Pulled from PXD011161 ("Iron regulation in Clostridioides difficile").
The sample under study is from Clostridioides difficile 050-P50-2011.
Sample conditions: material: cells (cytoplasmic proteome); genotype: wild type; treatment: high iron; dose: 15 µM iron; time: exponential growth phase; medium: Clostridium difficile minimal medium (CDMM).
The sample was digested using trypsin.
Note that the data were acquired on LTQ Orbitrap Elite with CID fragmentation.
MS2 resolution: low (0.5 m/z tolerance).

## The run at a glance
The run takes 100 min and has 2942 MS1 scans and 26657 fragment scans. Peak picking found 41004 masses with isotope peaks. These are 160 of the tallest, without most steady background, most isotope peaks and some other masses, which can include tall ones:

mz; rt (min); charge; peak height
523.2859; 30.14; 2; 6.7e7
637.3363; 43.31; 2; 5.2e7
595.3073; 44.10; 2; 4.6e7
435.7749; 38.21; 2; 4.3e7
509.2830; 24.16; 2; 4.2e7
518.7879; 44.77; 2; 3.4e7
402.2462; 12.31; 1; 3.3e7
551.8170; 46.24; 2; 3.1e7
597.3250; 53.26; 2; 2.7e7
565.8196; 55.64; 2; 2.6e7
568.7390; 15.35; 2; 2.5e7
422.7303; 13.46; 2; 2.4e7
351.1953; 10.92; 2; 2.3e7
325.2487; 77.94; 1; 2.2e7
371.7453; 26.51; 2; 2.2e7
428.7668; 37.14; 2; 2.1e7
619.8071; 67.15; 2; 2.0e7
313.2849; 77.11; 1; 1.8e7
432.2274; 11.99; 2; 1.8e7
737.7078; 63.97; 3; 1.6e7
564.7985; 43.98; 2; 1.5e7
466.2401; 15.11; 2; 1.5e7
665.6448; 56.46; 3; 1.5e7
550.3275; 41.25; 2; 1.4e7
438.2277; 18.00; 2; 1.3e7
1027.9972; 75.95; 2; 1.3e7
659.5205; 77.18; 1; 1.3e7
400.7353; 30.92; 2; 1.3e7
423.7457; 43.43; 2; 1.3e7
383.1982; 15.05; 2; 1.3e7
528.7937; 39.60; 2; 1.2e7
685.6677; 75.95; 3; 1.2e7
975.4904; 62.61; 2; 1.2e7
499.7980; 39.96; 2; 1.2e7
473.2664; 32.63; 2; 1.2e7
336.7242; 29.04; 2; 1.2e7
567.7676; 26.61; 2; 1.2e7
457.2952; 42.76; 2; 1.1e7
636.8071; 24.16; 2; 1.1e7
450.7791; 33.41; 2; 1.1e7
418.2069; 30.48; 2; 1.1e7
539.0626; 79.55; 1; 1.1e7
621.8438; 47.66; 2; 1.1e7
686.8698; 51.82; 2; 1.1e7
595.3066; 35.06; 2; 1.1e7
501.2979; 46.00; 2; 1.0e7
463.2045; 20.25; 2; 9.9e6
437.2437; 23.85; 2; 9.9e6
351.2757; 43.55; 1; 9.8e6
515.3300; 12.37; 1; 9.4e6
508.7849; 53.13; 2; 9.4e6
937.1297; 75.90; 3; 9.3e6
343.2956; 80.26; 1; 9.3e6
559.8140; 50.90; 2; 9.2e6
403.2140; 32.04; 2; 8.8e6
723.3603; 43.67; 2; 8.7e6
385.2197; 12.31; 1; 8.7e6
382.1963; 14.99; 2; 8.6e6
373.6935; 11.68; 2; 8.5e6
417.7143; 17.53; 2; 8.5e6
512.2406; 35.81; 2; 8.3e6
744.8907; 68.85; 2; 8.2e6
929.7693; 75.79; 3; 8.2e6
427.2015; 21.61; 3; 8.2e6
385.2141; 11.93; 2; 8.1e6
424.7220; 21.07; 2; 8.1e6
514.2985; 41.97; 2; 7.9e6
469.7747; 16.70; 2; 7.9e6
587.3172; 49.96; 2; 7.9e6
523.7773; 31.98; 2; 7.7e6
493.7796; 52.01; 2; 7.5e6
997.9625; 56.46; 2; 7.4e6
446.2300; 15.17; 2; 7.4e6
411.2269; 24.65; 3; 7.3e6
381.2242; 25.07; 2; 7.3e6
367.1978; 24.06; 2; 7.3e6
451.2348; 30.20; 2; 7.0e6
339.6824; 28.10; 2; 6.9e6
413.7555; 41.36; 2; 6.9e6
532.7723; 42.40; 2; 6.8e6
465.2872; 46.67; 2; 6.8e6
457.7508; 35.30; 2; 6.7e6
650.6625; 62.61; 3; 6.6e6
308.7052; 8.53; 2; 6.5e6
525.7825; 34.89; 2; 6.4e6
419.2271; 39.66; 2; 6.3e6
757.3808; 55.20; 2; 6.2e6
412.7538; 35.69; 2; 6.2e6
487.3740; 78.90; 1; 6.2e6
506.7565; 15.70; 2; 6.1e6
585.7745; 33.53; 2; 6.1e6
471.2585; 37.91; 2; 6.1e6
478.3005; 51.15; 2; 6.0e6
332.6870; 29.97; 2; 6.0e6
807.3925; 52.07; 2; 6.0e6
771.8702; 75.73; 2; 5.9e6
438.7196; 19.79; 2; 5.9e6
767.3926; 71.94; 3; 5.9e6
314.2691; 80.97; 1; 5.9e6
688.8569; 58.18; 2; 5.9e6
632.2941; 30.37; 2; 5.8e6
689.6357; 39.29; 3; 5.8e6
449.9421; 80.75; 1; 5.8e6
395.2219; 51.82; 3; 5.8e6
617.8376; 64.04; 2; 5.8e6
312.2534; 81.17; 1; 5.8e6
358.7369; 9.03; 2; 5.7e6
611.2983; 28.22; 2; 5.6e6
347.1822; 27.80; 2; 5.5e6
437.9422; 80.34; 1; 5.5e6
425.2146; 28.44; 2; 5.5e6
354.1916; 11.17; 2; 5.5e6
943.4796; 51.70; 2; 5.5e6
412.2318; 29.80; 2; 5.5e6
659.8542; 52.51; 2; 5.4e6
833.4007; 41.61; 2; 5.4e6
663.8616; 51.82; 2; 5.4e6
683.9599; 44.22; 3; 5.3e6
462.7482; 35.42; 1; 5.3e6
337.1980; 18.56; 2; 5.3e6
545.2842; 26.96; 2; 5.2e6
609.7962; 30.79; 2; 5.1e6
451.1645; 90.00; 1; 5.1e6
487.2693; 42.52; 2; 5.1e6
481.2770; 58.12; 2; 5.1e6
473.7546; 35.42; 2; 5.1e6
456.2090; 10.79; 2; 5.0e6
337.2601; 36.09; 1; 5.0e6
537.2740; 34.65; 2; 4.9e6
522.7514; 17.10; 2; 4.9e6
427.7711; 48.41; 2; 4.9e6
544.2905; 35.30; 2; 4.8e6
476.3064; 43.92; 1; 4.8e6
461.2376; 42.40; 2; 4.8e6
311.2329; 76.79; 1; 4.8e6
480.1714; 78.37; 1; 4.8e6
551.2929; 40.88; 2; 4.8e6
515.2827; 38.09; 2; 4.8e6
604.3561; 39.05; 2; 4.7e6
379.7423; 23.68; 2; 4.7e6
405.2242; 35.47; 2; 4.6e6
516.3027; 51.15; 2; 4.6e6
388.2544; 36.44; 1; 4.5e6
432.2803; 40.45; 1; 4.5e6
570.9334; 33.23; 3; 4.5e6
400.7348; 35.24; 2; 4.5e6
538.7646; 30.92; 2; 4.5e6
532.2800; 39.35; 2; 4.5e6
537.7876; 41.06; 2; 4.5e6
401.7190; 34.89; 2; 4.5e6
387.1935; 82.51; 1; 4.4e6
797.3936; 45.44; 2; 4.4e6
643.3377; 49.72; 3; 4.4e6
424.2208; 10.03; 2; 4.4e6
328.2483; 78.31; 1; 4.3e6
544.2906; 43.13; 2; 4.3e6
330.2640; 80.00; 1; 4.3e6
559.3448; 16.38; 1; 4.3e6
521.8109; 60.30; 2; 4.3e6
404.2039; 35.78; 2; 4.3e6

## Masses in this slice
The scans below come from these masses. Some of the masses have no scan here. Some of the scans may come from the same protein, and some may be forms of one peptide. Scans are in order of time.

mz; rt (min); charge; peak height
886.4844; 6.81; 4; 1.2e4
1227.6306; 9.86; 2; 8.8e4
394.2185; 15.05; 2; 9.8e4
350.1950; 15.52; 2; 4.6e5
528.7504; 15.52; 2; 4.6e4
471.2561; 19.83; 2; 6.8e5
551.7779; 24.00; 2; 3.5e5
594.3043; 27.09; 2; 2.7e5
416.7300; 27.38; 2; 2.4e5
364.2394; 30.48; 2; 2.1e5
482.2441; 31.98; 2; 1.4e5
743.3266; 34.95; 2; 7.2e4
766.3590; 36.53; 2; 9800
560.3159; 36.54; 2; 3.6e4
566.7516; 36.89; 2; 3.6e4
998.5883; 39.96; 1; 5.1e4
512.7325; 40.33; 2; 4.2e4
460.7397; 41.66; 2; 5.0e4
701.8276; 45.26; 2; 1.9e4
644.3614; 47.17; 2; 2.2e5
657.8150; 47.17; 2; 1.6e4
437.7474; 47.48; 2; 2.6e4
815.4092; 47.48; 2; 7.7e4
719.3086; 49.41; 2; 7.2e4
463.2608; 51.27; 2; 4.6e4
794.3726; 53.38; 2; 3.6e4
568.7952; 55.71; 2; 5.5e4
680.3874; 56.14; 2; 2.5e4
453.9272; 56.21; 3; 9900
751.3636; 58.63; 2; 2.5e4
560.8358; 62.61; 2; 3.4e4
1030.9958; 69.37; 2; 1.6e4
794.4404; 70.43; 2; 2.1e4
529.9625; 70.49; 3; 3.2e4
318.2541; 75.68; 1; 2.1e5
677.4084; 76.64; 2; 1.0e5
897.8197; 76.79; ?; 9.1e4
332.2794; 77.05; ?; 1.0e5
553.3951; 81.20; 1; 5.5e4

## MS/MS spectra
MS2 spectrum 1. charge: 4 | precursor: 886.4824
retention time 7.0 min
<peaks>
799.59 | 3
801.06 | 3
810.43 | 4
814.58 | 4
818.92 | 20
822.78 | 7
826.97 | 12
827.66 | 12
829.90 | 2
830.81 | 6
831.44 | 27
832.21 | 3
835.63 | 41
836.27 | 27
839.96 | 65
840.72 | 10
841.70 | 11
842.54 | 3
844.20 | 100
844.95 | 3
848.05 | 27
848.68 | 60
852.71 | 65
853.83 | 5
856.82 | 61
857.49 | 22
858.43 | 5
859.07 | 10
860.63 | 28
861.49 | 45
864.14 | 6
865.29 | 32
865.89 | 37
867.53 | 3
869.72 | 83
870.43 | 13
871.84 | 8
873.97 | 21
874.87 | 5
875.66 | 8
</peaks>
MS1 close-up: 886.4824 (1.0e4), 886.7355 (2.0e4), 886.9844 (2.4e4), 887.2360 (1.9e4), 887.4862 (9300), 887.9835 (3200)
Sequences that fit: unidentified

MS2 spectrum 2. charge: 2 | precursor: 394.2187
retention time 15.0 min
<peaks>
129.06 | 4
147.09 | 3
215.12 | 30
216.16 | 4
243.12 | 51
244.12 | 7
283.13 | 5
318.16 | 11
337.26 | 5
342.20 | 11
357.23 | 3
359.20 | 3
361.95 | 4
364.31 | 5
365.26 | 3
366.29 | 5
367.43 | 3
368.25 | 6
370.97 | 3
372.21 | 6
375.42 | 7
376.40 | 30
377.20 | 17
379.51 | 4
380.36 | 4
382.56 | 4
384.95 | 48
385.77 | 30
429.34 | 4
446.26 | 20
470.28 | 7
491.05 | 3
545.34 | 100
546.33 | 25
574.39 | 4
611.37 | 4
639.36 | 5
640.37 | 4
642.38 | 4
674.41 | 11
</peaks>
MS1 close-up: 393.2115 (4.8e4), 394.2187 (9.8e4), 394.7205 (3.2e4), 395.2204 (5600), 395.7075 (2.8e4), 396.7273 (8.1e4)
Sequences that fit:
#1 LEVQGNK (99%)
Labelled peaks: 147.09 (y1), 318.16 (y3), 446.26 (y4), 545.34 (y5), 674.41 (y6), 243.12 (b2), 342.20 (b3), 470.28 (b4), 129.06 (y1-H2O), 215.12 (a2), 384.95 (precursor-H2O 2+), 546.33 (y5 iso1)

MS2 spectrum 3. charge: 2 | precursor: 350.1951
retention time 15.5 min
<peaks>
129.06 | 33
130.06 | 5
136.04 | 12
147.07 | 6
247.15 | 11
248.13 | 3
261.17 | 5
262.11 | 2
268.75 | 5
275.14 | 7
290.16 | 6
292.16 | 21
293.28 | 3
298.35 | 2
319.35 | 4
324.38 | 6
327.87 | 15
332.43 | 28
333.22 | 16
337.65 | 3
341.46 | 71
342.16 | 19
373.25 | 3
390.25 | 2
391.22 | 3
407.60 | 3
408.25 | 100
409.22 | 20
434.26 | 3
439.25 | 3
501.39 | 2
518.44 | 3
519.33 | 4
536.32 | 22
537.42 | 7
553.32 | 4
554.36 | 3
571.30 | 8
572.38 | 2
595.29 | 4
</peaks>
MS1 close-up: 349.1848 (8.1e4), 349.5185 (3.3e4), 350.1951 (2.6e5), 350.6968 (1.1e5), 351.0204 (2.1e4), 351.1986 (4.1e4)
Sequences that fit: unassigned

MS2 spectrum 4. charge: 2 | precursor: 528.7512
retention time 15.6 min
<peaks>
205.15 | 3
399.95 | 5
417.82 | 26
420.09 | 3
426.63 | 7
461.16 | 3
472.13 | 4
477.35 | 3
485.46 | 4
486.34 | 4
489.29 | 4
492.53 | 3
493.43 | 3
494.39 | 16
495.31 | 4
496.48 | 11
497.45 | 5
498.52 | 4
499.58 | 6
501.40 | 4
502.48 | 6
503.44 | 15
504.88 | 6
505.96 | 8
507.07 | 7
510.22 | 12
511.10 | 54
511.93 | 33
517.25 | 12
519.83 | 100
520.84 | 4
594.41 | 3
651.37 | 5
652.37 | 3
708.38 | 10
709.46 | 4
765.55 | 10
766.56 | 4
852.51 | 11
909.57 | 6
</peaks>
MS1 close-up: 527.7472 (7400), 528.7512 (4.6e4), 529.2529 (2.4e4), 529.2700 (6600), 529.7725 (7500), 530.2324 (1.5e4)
Sequences that fit: unidentified

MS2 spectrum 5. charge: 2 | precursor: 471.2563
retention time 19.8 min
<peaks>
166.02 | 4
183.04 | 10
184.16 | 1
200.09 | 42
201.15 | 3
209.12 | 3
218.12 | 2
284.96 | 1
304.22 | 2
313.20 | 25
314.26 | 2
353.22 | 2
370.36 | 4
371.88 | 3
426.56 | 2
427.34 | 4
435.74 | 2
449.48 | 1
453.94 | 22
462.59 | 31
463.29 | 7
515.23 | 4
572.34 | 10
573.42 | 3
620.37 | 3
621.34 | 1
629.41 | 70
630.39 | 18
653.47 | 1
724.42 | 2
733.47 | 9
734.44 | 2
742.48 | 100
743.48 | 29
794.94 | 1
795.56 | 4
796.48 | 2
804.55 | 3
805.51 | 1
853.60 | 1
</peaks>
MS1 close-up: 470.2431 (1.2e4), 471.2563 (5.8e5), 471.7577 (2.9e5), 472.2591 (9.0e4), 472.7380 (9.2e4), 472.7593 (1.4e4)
Sequences that fit:
#1 HAIGITSDK (90%)
Labelled peaks: 620.37 (y6), 733.47 (y7), 804.55 (y8), 209.12 (b2), 795.56 (b8), 304.22 (b3-H2O), 462.59 (precursor-H2O 2+), 621.34 (y6 iso1), 734.44 (y7 iso1), 796.48 (b8 iso1), 805.51 (y8 iso1)

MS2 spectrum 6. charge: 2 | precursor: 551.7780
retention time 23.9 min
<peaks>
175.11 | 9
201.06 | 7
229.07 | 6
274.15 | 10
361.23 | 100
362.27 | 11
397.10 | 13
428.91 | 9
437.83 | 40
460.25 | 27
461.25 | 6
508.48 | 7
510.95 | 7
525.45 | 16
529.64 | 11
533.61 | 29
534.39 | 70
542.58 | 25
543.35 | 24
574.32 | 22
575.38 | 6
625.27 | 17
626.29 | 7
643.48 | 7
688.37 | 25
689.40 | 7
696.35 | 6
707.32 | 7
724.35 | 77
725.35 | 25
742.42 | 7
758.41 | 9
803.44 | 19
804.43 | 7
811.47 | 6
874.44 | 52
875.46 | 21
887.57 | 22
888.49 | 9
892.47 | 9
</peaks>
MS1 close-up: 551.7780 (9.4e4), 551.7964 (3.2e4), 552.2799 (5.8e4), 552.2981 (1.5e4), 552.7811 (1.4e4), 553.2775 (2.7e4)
Sequences that fit:
#1 EVADNNVSVR (99%)
Labelled peaks: 175.11 (y1), 274.15 (y2), 361.23 (y3), 460.25 (y4), 574.32 (y5), 688.37 (y6), 803.44 (y7), 874.44 (y8), 437.83 (y8 2+), 229.07 (b2), 742.42 (b7), 428.91 (y8-H2O 2+), 397.10 (b4-H2O), 625.27 (b6-H2O), 724.35 (b7-H2O), 811.47 (b8-H2O), 201.06 (a2), 542.58 (precursor-H2O 2+), 362.27 (y3 iso1), 461.25 (y4 iso1), 575.38 (y5 iso1), 689.40 (y6 iso1), 804.43 (y7 iso1), 875.46 (y8 iso1)

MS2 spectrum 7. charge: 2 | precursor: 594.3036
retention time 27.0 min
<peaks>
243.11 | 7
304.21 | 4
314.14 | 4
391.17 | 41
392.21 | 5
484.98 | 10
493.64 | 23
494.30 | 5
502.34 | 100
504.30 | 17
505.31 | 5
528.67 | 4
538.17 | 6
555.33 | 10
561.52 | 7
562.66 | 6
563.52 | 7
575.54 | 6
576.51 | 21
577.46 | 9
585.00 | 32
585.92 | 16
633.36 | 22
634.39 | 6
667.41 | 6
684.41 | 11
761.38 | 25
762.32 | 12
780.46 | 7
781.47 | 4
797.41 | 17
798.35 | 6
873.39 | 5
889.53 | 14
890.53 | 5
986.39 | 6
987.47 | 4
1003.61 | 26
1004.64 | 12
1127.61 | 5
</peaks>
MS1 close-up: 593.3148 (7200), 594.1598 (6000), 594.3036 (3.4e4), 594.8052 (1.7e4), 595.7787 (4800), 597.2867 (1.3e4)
Sequences that fit:
#1 AINQQEISER (99%)
Labelled peaks: 304.21 (y2), 391.17 (y3), 504.30 (y4), 633.36 (y5), 761.38 (y6), 889.53 (y7), 1003.61 (y8), 502.34 (y8 2+), 555.33 (b5), 684.41 (b6), 797.41 (b7), 986.39 (y8-NH3), 667.41 (b6-NH3), 780.46 (b7-NH3), 585.00 (precursor-H2O 2+), 392.21 (y3 iso1), 505.31 (y4 iso1), 634.39 (y5 iso1), 762.32 (y6 iso1), 781.47 (b7-NH3 iso1), 798.35 (b7 iso1), 890.53 (y7 iso1), 987.47 (y8-NH3 iso1), 1004.64 (y8 iso1)

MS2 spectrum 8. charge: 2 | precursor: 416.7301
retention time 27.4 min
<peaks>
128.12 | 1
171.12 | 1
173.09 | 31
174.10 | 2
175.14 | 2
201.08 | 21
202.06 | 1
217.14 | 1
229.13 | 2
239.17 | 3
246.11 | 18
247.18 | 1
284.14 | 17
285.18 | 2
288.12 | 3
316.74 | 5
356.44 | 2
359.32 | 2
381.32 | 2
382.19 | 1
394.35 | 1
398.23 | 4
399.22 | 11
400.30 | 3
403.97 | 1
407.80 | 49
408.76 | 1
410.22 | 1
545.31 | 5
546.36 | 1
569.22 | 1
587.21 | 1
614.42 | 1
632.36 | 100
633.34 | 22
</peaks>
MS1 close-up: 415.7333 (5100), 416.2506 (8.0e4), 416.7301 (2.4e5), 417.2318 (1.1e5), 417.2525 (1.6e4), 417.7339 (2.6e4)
Sequences that fit:
#1 SISEGLAR (99%)
Labelled peaks: 175.14 (y1), 246.11 (y2), 545.31 (y5), 632.36 (y6), 316.74 (y6 2+), 201.08 (b2), 288.12 (b3), 398.23 (y4-H2O), 173.09 (a2), 399.22 (b4-H2O or y4-NH3), 407.80 (precursor-H2O 2+), 546.36 (y5 iso1), 633.34 (y6 iso1)

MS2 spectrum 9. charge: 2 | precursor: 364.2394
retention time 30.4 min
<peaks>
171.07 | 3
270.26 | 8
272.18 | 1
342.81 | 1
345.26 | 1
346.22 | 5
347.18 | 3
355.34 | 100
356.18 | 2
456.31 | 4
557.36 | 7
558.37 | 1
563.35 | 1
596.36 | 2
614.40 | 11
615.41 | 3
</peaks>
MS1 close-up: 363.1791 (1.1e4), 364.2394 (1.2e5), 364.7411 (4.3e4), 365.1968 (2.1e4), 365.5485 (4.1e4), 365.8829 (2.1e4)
Sequences that fit:
#1 IGTPVIK (95%)
Labelled peaks: 456.31 (y4), 557.36 (y5), 614.40 (y6), 171.07 (b2), 272.18 (b3), 270.26 (y5-H2O 2+), 596.36 (y6-H2O), 563.35 (b6-H2O), 355.34 (precursor-H2O 2+), 558.37 (y5 iso1), 615.41 (y6 iso1)

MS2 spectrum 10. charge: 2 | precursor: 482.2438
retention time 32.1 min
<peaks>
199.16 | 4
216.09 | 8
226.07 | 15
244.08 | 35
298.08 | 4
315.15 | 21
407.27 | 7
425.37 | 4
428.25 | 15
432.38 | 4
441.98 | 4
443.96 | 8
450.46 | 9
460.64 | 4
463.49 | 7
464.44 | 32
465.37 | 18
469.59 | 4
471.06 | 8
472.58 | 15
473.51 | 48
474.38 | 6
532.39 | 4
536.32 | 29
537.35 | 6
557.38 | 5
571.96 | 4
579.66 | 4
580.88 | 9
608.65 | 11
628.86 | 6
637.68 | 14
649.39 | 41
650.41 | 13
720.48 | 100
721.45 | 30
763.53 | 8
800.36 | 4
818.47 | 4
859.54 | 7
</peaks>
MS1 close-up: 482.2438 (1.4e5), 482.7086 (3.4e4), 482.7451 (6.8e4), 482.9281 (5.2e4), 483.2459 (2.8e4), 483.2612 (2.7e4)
Sequences that fit:
#1 NEALELM[Oxidation]K (99%)
Labelled peaks: 407.27 (y3), 536.32 (y4), 649.39 (y5), 720.48 (y6), 425.37 (y7 2+), 244.08 (b2), 315.15 (b3), 428.25 (b4), 557.38 (b5), 226.07 (b2-H2O), 298.08 (b3-NH3), 800.36 (b7-NH3), 216.09 (a2), 473.51 (precursor-H2O 2+), 537.35 (y4 iso1), 650.41 (y5 iso1), 721.45 (y6 iso1)

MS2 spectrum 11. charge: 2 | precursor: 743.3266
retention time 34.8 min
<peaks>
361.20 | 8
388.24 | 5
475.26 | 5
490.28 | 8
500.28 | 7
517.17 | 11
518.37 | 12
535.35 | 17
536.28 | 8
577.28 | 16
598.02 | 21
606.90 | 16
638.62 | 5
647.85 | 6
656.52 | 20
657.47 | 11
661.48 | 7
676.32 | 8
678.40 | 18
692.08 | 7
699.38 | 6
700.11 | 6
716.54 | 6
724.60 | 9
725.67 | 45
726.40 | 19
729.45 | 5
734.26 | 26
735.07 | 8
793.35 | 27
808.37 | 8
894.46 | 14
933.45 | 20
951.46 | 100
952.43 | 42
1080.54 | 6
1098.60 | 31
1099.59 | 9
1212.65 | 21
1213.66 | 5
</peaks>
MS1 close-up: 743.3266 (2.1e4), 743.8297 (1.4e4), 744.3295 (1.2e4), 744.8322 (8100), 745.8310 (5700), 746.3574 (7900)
Sequences that fit:
#1 SSVNFGTDTSEEGR (99%)
Labelled peaks: 361.20 (y3), 490.28 (y4), 577.28 (y5), 678.40 (y6), 793.35 (y7), 894.46 (y8), 951.46 (y9), 1098.60 (y10), 1212.65 (y11), 606.90 (y11 2+), 656.52 (y12 2+), 700.11 (y13 2+), 388.24 (b4), 535.35 (b5), 808.37 (b8), 661.48 (y6-NH3), 933.45 (y9-H2O), 1080.54 (y10-H2O), 598.02 (y11-H2O 2+), 517.17 (b5-H2O), 518.37 (b5-NH3), 676.32 (b7-NH3), 734.26 (precursor-H2O 2+), 536.28 (b5 iso1), 952.43 (y9 iso1), 1099.59 (y10 iso1), 1213.66 (y11 iso1)

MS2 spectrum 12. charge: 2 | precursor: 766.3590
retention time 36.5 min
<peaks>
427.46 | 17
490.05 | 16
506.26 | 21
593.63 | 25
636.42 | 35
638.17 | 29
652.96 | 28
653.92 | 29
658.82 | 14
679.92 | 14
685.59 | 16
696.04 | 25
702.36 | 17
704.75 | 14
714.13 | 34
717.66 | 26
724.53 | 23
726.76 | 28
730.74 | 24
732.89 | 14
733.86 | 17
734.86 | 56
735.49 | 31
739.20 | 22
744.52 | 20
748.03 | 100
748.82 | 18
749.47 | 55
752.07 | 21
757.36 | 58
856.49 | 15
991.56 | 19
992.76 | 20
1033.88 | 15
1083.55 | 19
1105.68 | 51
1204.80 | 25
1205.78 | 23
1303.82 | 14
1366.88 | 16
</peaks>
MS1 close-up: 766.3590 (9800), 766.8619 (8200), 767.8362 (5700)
Sequences that fit:
#1 VEVVNDDNEIEEK (90%)
Labelled peaks: 991.56 (y8), 1105.68 (y9), 1204.80 (y10), 1303.82 (y11), 427.46 (b4), 744.52 (y6-NH3), 757.36 (precursor-H2O 2+), 1205.78 (y10 iso1)

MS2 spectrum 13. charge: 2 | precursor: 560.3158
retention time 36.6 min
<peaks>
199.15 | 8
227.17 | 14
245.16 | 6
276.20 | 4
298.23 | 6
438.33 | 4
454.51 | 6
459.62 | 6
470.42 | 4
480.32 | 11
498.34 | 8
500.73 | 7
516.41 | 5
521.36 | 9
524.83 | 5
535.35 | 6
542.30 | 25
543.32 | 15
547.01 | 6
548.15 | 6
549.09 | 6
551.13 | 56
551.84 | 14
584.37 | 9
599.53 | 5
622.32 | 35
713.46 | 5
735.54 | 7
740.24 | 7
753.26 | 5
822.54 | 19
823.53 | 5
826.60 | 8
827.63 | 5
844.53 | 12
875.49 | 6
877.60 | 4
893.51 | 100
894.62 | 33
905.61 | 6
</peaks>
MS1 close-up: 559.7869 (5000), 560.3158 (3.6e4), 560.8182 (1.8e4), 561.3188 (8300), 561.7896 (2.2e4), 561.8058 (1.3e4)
Sequences that fit:
#1 IIASITSETGK (99%)
Labelled peaks: 521.36 (y5), 622.32 (y6), 735.54 (y7), 822.54 (y8), 893.51 (y9), 227.17 (b2), 298.23 (b3), 498.34 (b5), 599.53 (b6), 875.49 (y9-H2O), 480.32 (b5-H2O), 199.15 (a2), 470.42 (a5), 551.13 (precursor-H2O 2+), 823.53 (y8 iso1), 894.62 (y9 iso1)

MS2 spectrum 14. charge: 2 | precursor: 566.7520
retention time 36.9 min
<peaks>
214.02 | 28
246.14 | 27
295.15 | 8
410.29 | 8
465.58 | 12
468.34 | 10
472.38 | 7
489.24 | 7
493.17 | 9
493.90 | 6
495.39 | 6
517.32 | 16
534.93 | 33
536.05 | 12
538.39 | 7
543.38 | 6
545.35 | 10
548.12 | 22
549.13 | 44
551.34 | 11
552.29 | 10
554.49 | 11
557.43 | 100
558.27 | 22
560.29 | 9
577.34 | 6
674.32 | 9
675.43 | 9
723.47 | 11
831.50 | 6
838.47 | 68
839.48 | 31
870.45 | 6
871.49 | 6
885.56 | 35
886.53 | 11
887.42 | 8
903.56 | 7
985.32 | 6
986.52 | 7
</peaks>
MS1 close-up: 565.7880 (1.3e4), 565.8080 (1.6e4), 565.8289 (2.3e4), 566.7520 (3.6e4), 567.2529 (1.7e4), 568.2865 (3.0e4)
Sequences that fit:
#1 FM[Oxidation]DYANEVK (99%)
Labelled peaks: 246.14 (y2), 489.24 (y4), 560.29 (y5), 723.47 (y6), 838.47 (y7), 985.32 (y8), 493.17 (y8 2+), 295.15 (b2), 410.29 (b3), 986.52 (b8), 472.38 (y4-NH3), 543.38 (y5-NH3), 870.45 (b7-NH3), 557.43 (precursor-H2O 2+), 839.48 (y7 iso1)

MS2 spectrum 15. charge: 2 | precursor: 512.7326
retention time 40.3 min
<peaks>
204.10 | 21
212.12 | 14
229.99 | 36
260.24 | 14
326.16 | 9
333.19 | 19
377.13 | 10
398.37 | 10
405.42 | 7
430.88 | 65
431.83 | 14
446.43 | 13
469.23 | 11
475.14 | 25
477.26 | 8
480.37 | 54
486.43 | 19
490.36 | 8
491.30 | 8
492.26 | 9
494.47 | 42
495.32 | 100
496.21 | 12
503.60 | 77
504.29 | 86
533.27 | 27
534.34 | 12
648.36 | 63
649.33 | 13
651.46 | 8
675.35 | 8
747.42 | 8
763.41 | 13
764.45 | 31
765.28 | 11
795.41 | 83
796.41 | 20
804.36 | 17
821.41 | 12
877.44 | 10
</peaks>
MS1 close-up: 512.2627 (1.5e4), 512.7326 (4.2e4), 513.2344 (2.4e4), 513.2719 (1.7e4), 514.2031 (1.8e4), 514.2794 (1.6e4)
Sequences that fit:
#1 DNFDSLEGK (99%)
Labelled peaks: 204.10 (y2), 333.19 (y3), 533.27 (y5), 648.36 (y6), 795.41 (y7), 398.37 (y7 2+), 229.99 (b2), 377.13 (b3), 492.26 (b4), 821.41 (b7), 212.12 (b2-H2O), 475.14 (b4-NH3), 675.35 (b6-NH3), 804.36 (b7-NH3), 446.43 (y8-H2O 2+ or y4), 503.60 (precursor-H2O 2+), 534.34 (y5 iso1), 649.33 (y6 iso1), 796.41 (y7 iso1)

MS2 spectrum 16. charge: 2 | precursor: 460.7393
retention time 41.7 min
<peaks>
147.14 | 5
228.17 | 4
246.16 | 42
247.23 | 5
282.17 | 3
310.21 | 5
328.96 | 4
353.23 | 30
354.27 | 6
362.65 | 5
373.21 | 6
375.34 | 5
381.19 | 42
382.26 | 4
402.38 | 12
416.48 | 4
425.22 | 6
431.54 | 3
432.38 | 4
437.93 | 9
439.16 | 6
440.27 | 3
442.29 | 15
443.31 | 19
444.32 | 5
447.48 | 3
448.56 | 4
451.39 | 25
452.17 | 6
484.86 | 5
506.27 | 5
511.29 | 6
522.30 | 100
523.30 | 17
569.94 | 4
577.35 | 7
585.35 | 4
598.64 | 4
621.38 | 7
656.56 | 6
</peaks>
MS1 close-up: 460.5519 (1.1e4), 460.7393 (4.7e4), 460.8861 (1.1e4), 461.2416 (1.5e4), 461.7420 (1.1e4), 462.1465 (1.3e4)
Sequences that fit:
#1 EGIVPDYK (99%)
Labelled peaks: 147.14 (y1), 310.21 (y2), 425.22 (y3), 522.30 (y4), 621.38 (y5), 282.17 (b3-H2O), 381.19 (b4-H2O), 382.26 (b4-H2O iso1), 523.30 (y4 iso1)

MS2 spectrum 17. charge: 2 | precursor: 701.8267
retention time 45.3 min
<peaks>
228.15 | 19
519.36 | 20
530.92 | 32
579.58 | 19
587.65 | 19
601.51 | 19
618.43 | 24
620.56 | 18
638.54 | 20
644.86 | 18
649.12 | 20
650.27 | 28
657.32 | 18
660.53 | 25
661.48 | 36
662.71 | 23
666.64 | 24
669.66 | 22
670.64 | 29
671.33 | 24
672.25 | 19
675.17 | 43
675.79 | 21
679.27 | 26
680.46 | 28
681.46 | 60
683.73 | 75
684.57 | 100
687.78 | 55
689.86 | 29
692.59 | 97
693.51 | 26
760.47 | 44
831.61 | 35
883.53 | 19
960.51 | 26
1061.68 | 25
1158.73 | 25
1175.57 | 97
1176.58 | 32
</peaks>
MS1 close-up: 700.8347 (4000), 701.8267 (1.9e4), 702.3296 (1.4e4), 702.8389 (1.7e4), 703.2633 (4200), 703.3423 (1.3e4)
Sequences that fit:
#1 NINTEAYTFDSK (99%)
Labelled peaks: 760.47 (y6), 831.61 (y7), 960.51 (y8), 1061.68 (y9), 1175.57 (y10), 644.86 (y11 2+), 228.15 (b2), 692.59 (precursor-H2O 2+), 1176.58 (y10 iso1)

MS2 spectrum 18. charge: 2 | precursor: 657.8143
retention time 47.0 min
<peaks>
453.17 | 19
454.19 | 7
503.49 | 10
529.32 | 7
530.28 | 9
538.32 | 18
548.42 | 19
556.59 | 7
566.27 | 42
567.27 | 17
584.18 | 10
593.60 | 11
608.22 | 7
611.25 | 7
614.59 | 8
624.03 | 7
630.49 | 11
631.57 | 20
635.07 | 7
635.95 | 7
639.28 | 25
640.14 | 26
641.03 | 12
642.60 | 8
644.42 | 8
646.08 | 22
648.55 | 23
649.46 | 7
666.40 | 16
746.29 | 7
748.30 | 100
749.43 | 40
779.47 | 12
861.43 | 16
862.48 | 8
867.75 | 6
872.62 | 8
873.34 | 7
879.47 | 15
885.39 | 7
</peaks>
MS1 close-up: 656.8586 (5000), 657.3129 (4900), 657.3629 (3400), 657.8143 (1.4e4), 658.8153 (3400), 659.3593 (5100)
Sequences that fit:
#1 AFYALPEM[Oxidation]NNK at M+1 (45%)
#2 something unlisted (55%)
Labelled peaks: 748.30 (y6), 861.43 (y7), 453.17 (b4), 566.27 (b5), 548.42 (y9 2+ or b5-H2O), 648.55 (precursor-H2O 2+), 454.19 (b4 iso1), 567.27 (b5 iso1), 749.43 (y6 iso1), 862.48 (y7 iso1)

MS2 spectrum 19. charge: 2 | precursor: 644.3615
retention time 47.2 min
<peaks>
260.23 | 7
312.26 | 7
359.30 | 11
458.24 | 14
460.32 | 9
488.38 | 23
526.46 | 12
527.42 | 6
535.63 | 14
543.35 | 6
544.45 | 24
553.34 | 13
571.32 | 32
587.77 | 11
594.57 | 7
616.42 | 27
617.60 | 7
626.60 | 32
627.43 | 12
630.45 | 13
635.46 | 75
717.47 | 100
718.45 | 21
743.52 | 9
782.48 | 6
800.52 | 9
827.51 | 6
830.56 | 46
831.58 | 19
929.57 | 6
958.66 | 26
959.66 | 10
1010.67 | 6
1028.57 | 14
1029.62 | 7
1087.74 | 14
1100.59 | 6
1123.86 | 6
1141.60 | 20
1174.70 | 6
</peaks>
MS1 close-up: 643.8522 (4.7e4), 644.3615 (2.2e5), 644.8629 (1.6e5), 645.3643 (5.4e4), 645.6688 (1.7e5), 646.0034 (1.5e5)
Sequences that fit:
#1 LSEQLTQEVIK (99%)
Labelled peaks: 260.23 (y2), 359.30 (y3), 488.38 (y4), 616.42 (y5), 717.47 (y6), 830.56 (y7), 958.66 (y8), 1087.74 (y9), 544.45 (y9 2+), 1174.70 (y10), 587.77 (y10 2+), 458.24 (b4), 571.32 (b5), 800.52 (b7), 929.57 (b8), 1028.57 (b9), 1141.60 (b10), 312.26 (b3-H2O), 553.34 (b5-H2O), 782.48 (b7-H2O), 1010.67 (b9-H2O), 543.35 (a5), 635.46 (precursor-H2O 2+), 617.60 (y5 iso1), 718.45 (y6 iso1), 831.58 (y7 iso1), 959.66 (y8 iso1), 1029.62 (b9 iso1)

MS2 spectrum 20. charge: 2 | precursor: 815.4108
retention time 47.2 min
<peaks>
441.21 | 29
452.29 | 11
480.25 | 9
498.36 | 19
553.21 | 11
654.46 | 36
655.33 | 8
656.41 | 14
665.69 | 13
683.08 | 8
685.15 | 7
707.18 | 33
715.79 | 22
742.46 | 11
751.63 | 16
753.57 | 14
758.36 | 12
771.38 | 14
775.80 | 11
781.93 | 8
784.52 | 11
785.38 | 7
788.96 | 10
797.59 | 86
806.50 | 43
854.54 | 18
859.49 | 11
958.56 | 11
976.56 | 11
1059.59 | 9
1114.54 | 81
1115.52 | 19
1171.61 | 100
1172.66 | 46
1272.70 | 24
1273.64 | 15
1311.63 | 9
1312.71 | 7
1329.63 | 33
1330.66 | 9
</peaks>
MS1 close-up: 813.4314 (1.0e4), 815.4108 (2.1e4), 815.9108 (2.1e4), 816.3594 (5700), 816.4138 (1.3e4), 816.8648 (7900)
Sequences that fit: no confident match

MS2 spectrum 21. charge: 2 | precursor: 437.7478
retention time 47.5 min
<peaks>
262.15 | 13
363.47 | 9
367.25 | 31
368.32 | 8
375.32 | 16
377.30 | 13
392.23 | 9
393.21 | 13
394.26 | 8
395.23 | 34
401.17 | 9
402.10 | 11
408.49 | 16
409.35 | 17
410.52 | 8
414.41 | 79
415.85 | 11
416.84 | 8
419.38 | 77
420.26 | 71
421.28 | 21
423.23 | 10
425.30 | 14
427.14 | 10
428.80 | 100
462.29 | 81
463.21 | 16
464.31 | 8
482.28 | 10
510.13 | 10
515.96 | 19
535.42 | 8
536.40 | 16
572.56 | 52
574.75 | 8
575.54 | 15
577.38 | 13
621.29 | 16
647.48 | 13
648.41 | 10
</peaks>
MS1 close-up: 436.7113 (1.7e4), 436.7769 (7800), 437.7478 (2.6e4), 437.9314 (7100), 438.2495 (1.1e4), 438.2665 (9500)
Sequences that fit:
#1 EGLLSIDK (99%)
Labelled peaks: 262.15 (y2), 375.32 (y3), 462.29 (y4), 575.54 (y5), 395.23 (b4-H2O), 482.28 (b5-H2O), 428.80 (precursor-H2O 2+), 463.21 (y4 iso1)

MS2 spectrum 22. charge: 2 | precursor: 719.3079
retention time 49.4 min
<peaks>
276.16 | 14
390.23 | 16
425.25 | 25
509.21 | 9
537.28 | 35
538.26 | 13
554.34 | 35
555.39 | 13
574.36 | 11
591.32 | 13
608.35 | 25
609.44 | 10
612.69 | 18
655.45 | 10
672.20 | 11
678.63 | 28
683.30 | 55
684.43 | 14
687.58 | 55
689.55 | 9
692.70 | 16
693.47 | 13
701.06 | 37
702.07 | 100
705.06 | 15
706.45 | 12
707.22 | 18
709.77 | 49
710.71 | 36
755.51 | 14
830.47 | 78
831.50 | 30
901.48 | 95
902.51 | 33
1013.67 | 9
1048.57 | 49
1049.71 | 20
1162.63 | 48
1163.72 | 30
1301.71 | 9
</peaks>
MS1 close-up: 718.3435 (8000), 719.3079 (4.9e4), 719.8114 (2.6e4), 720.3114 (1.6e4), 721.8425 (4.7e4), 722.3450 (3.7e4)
Sequences that fit:
#1 M[Oxidation]QNFAFEESYR (99%)
Labelled peaks: 425.25 (y3), 554.34 (y4), 683.30 (y5), 830.47 (y6), 901.48 (y7), 1048.57 (y8), 1162.63 (y9), 276.16 (b2), 390.23 (b3), 537.28 (b4), 608.35 (b5), 755.51 (b6), 591.32 (b5-NH3), 509.21 (a4), 538.26 (b4 iso1), 555.39 (y4 iso1), 609.44 (b5 iso1), 684.43 (y5 iso1), 831.50 (y6 iso1), 902.51 (y7 iso1), 1049.71 (y8 iso1), 1163.72 (y9 iso1)

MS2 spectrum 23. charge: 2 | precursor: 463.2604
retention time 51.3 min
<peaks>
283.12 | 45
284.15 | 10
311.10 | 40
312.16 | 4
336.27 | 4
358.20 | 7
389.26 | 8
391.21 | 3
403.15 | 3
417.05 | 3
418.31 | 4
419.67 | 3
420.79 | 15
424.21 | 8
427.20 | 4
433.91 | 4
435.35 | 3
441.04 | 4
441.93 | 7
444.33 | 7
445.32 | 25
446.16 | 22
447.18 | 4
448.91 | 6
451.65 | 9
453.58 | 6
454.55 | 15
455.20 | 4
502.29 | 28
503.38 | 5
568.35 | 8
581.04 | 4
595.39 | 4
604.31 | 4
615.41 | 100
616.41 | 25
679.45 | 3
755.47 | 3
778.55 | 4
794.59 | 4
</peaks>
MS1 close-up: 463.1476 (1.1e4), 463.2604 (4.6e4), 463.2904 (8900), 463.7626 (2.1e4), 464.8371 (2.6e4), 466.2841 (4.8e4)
Sequences that fit:
#1 FYIGNLAK (98%)
Labelled peaks: 445.32 (y4), 502.29 (y5), 615.41 (y6), 778.55 (y7), 311.10 (b2), 424.21 (b3), 595.39 (b5), 283.12 (a2), 454.55 (precursor-H2O 2+), 503.38 (y5 iso1), 616.41 (y6 iso1)

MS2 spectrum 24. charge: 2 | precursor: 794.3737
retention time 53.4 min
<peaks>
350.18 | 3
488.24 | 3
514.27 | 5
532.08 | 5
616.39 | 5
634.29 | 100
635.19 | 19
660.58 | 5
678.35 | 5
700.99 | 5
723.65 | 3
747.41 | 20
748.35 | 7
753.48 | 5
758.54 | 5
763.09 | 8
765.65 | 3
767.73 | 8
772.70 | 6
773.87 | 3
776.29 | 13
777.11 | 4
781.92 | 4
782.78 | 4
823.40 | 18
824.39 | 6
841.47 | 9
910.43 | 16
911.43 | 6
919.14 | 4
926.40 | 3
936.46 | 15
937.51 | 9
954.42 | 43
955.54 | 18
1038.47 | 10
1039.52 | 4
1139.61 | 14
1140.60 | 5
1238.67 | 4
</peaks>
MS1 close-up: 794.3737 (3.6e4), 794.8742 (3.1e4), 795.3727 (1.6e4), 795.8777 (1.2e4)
Sequences that fit:
#1 EGYVTQYIPGAM[Oxidation]DK (98%)
Labelled peaks: 634.29 (y6), 747.41 (y7), 910.43 (y8), 1038.47 (y9), 1139.61 (y10), 1238.67 (y11), 350.18 (b3), 678.35 (b6), 841.47 (b7), 954.42 (b8), 616.39 (y6-H2O), 823.40 (b7-H2O), 936.46 (b8-H2O), 926.40 (a8), 635.19 (y6 iso1), 748.35 (y7 iso1), 911.43 (y8 iso1), 937.51 (b8-H2O iso1), 955.54 (b8 iso1), 1039.52 (y9 iso1), 1140.60 (y10 iso1)

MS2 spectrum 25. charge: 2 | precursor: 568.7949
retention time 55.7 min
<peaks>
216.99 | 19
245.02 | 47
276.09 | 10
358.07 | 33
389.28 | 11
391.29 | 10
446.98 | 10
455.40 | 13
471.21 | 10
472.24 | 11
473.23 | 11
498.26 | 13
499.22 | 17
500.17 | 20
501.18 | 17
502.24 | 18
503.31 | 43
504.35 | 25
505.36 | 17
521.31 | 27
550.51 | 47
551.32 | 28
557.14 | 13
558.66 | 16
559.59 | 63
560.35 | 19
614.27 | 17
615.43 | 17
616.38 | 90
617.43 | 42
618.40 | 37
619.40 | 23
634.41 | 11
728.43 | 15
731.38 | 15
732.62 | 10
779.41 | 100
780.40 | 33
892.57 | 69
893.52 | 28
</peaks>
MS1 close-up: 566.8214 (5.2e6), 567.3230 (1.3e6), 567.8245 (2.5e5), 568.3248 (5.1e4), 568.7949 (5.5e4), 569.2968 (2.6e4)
Sequences that fit:
#1 DELYLNLEK (99%)
Labelled peaks: 276.09 (y2), 389.28 (y3), 503.31 (y4), 616.38 (y5), 779.41 (y6), 892.57 (y7), 446.98 (y7 2+), 245.02 (b2), 358.07 (b3), 521.31 (b4), 634.41 (b5), 731.38 (b6-NH3), 216.99 (a2), 559.59 (precursor-H2O 2+), 617.43 (y5 iso1), 780.40 (y6 iso1), 893.52 (y7 iso1)

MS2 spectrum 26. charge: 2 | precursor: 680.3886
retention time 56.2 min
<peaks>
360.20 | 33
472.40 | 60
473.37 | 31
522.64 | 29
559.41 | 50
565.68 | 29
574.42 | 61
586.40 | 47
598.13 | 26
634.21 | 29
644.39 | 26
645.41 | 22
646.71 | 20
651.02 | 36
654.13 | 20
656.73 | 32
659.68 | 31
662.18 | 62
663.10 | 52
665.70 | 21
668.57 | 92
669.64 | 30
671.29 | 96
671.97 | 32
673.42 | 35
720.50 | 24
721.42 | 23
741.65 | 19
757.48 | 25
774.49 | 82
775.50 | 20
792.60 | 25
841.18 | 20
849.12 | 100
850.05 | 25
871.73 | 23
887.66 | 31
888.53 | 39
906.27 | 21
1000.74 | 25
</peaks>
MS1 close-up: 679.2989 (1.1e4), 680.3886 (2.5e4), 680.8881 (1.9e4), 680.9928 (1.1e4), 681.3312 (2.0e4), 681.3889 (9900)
Sequences that fit:
#1 VIM[Oxidation]LLTNSPSIR (99%)
Labelled peaks: 472.40 (y4), 559.41 (y5), 673.42 (y6), 774.49 (y7), 887.66 (y8), 1000.74 (y9), 574.42 (y10 2+), 360.20 (b3), 586.40 (b5), 888.53 (b8), 757.48 (y7-NH3), 671.29 (precursor-H2O 2+), 775.50 (y7 iso1)

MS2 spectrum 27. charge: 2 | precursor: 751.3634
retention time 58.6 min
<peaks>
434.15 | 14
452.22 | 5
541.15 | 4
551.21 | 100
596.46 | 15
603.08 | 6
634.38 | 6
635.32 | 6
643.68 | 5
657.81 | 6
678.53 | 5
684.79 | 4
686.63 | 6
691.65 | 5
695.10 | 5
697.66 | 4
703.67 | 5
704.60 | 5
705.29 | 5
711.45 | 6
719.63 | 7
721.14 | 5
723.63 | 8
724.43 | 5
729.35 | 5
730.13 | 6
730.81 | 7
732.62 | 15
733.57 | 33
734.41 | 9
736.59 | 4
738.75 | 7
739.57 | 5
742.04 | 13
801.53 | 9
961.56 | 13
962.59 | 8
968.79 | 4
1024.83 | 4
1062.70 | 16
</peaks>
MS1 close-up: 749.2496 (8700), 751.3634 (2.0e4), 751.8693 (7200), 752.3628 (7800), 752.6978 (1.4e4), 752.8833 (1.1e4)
Sequences that fit:
#1 YEM[Oxidation]TPTQFIDLK (90%)
Labelled peaks: 961.56 (y8), 1062.70 (y9), 541.15 (b4), 596.46 (y10-H2O 2+), 742.04 (precursor-H2O 2+), 962.59 (y8 iso1)

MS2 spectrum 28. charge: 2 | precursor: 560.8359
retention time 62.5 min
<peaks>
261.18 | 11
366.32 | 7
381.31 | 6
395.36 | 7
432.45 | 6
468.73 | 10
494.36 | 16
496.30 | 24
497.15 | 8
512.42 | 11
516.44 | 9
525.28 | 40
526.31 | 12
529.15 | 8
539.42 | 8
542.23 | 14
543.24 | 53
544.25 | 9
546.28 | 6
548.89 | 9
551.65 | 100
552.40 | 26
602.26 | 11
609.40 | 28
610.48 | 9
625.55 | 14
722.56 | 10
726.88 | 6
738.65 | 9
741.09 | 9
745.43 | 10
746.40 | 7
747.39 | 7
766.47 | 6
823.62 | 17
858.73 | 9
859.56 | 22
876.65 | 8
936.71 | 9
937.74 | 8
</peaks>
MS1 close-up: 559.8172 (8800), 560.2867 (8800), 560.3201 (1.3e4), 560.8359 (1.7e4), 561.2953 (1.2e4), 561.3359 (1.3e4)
Sequences that fit:
#1 ALLTILTTM[Oxidation]K (99%)
Labelled peaks: 395.36 (y3), 496.30 (y4), 609.40 (y5), 722.56 (y6), 823.62 (y7), 936.71 (y8), 525.28 (y9 2+), 512.42 (b5), 625.55 (b6), 516.44 (y9-H2O 2+), 381.31 (b4-H2O), 494.36 (b5-H2O), 551.65 (precursor-H2O 2+), 497.15 (y4 iso1), 610.48 (y5 iso1)

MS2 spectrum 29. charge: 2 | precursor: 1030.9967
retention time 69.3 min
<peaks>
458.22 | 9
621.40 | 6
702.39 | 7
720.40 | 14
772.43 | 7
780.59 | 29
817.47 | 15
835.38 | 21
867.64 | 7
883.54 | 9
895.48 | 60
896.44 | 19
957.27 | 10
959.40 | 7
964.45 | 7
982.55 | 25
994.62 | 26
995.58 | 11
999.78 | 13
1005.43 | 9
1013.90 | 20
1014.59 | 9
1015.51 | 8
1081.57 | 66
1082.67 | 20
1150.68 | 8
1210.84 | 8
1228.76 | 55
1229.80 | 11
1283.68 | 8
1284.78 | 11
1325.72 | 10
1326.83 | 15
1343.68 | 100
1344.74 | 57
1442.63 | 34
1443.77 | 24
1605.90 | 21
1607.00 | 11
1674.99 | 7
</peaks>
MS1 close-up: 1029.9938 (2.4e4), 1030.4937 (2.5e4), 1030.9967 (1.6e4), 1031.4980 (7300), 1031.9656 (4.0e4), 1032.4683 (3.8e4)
Sequences that fit: unidentified

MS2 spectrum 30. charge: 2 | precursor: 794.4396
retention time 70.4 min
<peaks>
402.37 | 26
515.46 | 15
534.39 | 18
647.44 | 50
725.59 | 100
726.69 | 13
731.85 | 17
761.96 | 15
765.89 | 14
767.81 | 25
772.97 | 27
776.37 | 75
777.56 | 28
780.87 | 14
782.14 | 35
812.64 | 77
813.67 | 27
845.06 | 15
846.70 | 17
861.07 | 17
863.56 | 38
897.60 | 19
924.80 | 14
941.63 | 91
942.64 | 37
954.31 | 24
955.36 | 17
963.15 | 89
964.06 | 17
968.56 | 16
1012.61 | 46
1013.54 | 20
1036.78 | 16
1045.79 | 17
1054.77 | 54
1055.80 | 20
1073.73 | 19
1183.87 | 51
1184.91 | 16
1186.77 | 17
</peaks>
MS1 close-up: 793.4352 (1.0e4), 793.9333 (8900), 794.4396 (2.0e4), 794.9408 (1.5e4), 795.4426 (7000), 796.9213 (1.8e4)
Sequences that fit:
#1 AGYIEIESPIILNR (99%)
Labelled peaks: 402.37 (y3), 515.46 (y4), 725.59 (y6), 812.64 (y7), 941.63 (y8), 1054.77 (y9), 1183.87 (y10), 534.39 (b5), 647.44 (b6), 776.37 (b7), 863.56 (b8), 1073.73 (b10), 1186.77 (b11), 1036.78 (y9-H2O), 726.69 (y6 iso1), 777.56 (b7 iso1), 813.67 (y7 iso1), 942.64 (y8 iso1), 1055.80 (y9 iso1), 1184.91 (y10 iso1)

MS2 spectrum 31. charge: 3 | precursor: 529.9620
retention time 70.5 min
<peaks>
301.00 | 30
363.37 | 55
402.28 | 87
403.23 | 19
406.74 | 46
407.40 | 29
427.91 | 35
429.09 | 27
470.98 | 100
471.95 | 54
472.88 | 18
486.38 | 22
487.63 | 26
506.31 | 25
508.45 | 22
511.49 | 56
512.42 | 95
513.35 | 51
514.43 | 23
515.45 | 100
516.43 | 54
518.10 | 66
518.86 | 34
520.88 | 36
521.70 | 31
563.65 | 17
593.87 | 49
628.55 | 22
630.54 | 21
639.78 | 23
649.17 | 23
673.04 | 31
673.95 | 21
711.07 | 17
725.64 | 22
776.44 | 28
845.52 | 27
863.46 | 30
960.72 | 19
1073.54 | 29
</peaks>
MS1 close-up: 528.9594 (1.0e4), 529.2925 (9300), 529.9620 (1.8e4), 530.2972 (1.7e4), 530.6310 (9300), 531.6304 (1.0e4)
Same neutral mass as scan 30, in a different charge state and at about the same time. The peaks in common include scan 30's b7, b8, b10, y3, y4 and y6.
Sequences that fit:
#1 AGYIEIESPIILNR (99%)
Labelled peaks: 402.28 (y3), 515.45 (y4), 628.55 (y5), 725.64 (y6), 363.37 (y6 2+), 406.74 (y7 2+), 649.17 (y11 2+), 776.44 (b7), 863.46 (b8), 1073.54 (b10), 593.87 (b11 2+), 845.52 (b8-H2O), 506.31 (a5), 403.23 (y3 iso1)

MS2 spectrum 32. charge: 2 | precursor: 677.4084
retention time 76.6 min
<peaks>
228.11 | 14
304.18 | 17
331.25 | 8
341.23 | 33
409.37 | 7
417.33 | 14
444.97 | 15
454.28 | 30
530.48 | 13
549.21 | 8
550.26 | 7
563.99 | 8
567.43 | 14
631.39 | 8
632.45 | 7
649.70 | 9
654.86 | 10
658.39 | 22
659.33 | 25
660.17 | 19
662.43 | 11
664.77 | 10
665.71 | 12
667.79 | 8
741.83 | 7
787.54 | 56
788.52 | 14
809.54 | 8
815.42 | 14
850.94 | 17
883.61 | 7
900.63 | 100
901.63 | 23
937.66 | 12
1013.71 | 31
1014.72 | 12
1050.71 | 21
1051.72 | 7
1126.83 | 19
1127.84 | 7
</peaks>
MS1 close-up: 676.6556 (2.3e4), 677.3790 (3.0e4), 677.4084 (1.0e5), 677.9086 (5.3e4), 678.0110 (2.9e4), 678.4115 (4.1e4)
Sequences that fit:
#1 INLIIEQLLER (99%)
Labelled peaks: 304.18 (y2), 417.33 (y3), 530.48 (y4), 658.39 (y5), 787.54 (y6), 900.63 (y7), 1013.71 (y8), 1126.83 (y9), 563.99 (y9 2+), 228.11 (b2), 341.23 (b3), 454.28 (b4), 567.43 (b5), 937.66 (b8), 1050.71 (b9), 883.61 (y7-NH3), 788.52 (y6 iso1), 901.63 (y7 iso1), 1014.72 (y8 iso1), 1051.72 (b9 iso1), 1127.84 (y9 iso1)

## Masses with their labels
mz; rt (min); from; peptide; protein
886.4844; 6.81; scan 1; no label; -
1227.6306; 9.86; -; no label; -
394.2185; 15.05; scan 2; LEVQGNK; Anaerobic ribonucleoside triphosphate reductase (A0A9P3YT01)
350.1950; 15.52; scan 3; no label; -
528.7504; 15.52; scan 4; no label; -
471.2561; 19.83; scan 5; HAIGITSDK; PTS glucose transporter subunit IIA (A0A9P3TY33)
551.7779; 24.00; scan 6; EVADNNVSVR; thrS
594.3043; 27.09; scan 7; AINQQEISER; Flagellar motor protein (A0A9P3TWV3)
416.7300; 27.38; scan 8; SISEGLAR; thrS
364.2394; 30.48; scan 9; IGTPVIK; PTS glucose transporter subunit IIA (A0A9P3TY33)
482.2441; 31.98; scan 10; NEALELM[Oxidation]K; thrS
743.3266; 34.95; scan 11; SSVNFGTDTSEEGR; Anaerobic ribonucleoside triphosphate reductase (A0A9P3YT01)
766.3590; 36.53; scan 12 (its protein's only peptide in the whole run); VEVVNDDNEIEEK; Uncharacterized protein (A0AB74Q756) (rests on one peptide)
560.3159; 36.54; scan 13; IIASITSETGK; DNA topoisomerase (A0AB74R6B6)
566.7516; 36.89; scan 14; FM[Oxidation]DYANEVK; thrS
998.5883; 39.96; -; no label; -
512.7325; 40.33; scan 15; DNFDSLEGK; lysS
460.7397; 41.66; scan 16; EGIVPDYK; Anaerobic ribonucleoside triphosphate reductase (A0A9P3YT01)
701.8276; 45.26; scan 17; NINTEAYTFDSK; DNA topoisomerase (A0AB74R6B6)
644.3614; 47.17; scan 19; LSEQLTQEVIK; Anaerobic ribonucleoside triphosphate reductase (A0A9P3YT01)
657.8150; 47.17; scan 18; AFYALPEM[Oxidation]NNK at M+1 (only a guess); polA, if the peptide is right
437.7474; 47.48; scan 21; EGLLSIDK; Flagellar motor protein (A0A9P3TWV3)
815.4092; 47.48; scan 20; no label; -
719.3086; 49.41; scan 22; M[Oxidation]QNFAFEESYR; Anaerobic ribonucleoside triphosphate reductase (A0A9P3YT01)
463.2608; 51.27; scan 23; FYIGNLAK; Anaerobic ribonucleoside triphosphate reductase (A0A9P3YT01)
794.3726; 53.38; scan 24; EGYVTQYIPGAM[Oxidation]DK; Cytochrome C assembly protein (Q184J9)
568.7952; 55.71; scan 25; DELYLNLEK; Anaerobic ribonucleoside triphosphate reductase (A0A9P3YT01)
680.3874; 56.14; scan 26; VIM[Oxidation]LLTNSPSIR; lysS
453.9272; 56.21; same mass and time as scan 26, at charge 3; VIM[Oxidation]LLTNSPSIR; lysS
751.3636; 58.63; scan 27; YEM[Oxidation]TPTQFIDLK; polA
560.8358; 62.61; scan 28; ALLTILTTM[Oxidation]K; PTS glucose transporter subunit IIA (A0A9P3TY33)
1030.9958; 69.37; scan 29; no label; -
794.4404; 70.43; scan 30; AGYIEIESPIILNR; thrS
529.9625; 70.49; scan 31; AGYIEIESPIILNR; thrS
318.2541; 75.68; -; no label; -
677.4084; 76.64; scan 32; INLIIEQLLER; Anaerobic ribonucleoside triphosphate reductase (A0A9P3YT01)
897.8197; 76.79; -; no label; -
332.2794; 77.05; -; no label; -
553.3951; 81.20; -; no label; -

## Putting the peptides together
- Scans 2, 11, 16, 19, 22, 23, 25 and 32: 8 peptides of Anaerobic ribonucleoside triphosphate reductase (KRQ00_004024, A0A9P3YT01). These scans cover residues 35-53, 252-259, 293-301, 318-328, 359-372 and 513-530 of its 783 residues.
- Scans 5, 9 and 28: 3 peptides of PTS glucose transporter subunit IIA (KRQ00_001811, A0A9P3TY33). These scans cover residues 123-132, 520-528 and 604-610 of its 613 residues.
- Scans 6, 8, 10, 14, 30 and 31: 5 peptides of Threonine--tRNA ligase (thrS, Q189B8). These scans cover residues 26-33, 142-149, 287-300, 549-557 and 598-607 of its 639 residues.
- Scans 7 and 21: 2 peptides of Flagellar motor protein (KRQ00_001588, A0A9P3TWV3). These scans cover residues 89-96 and 210-219 of its 262 residues.
- Scans 13 and 17: 2 peptides of DNA topoisomerase (topB_2, A0AB74R6B6). These scans cover residues 252-262 and 594-605 of its 742 residues.
- Scans 15 and 26: 2 peptides of Lysine--tRNA ligase (lysS, Q181F2). These scans cover residues 55-63 and 477-488 of its 509 residues.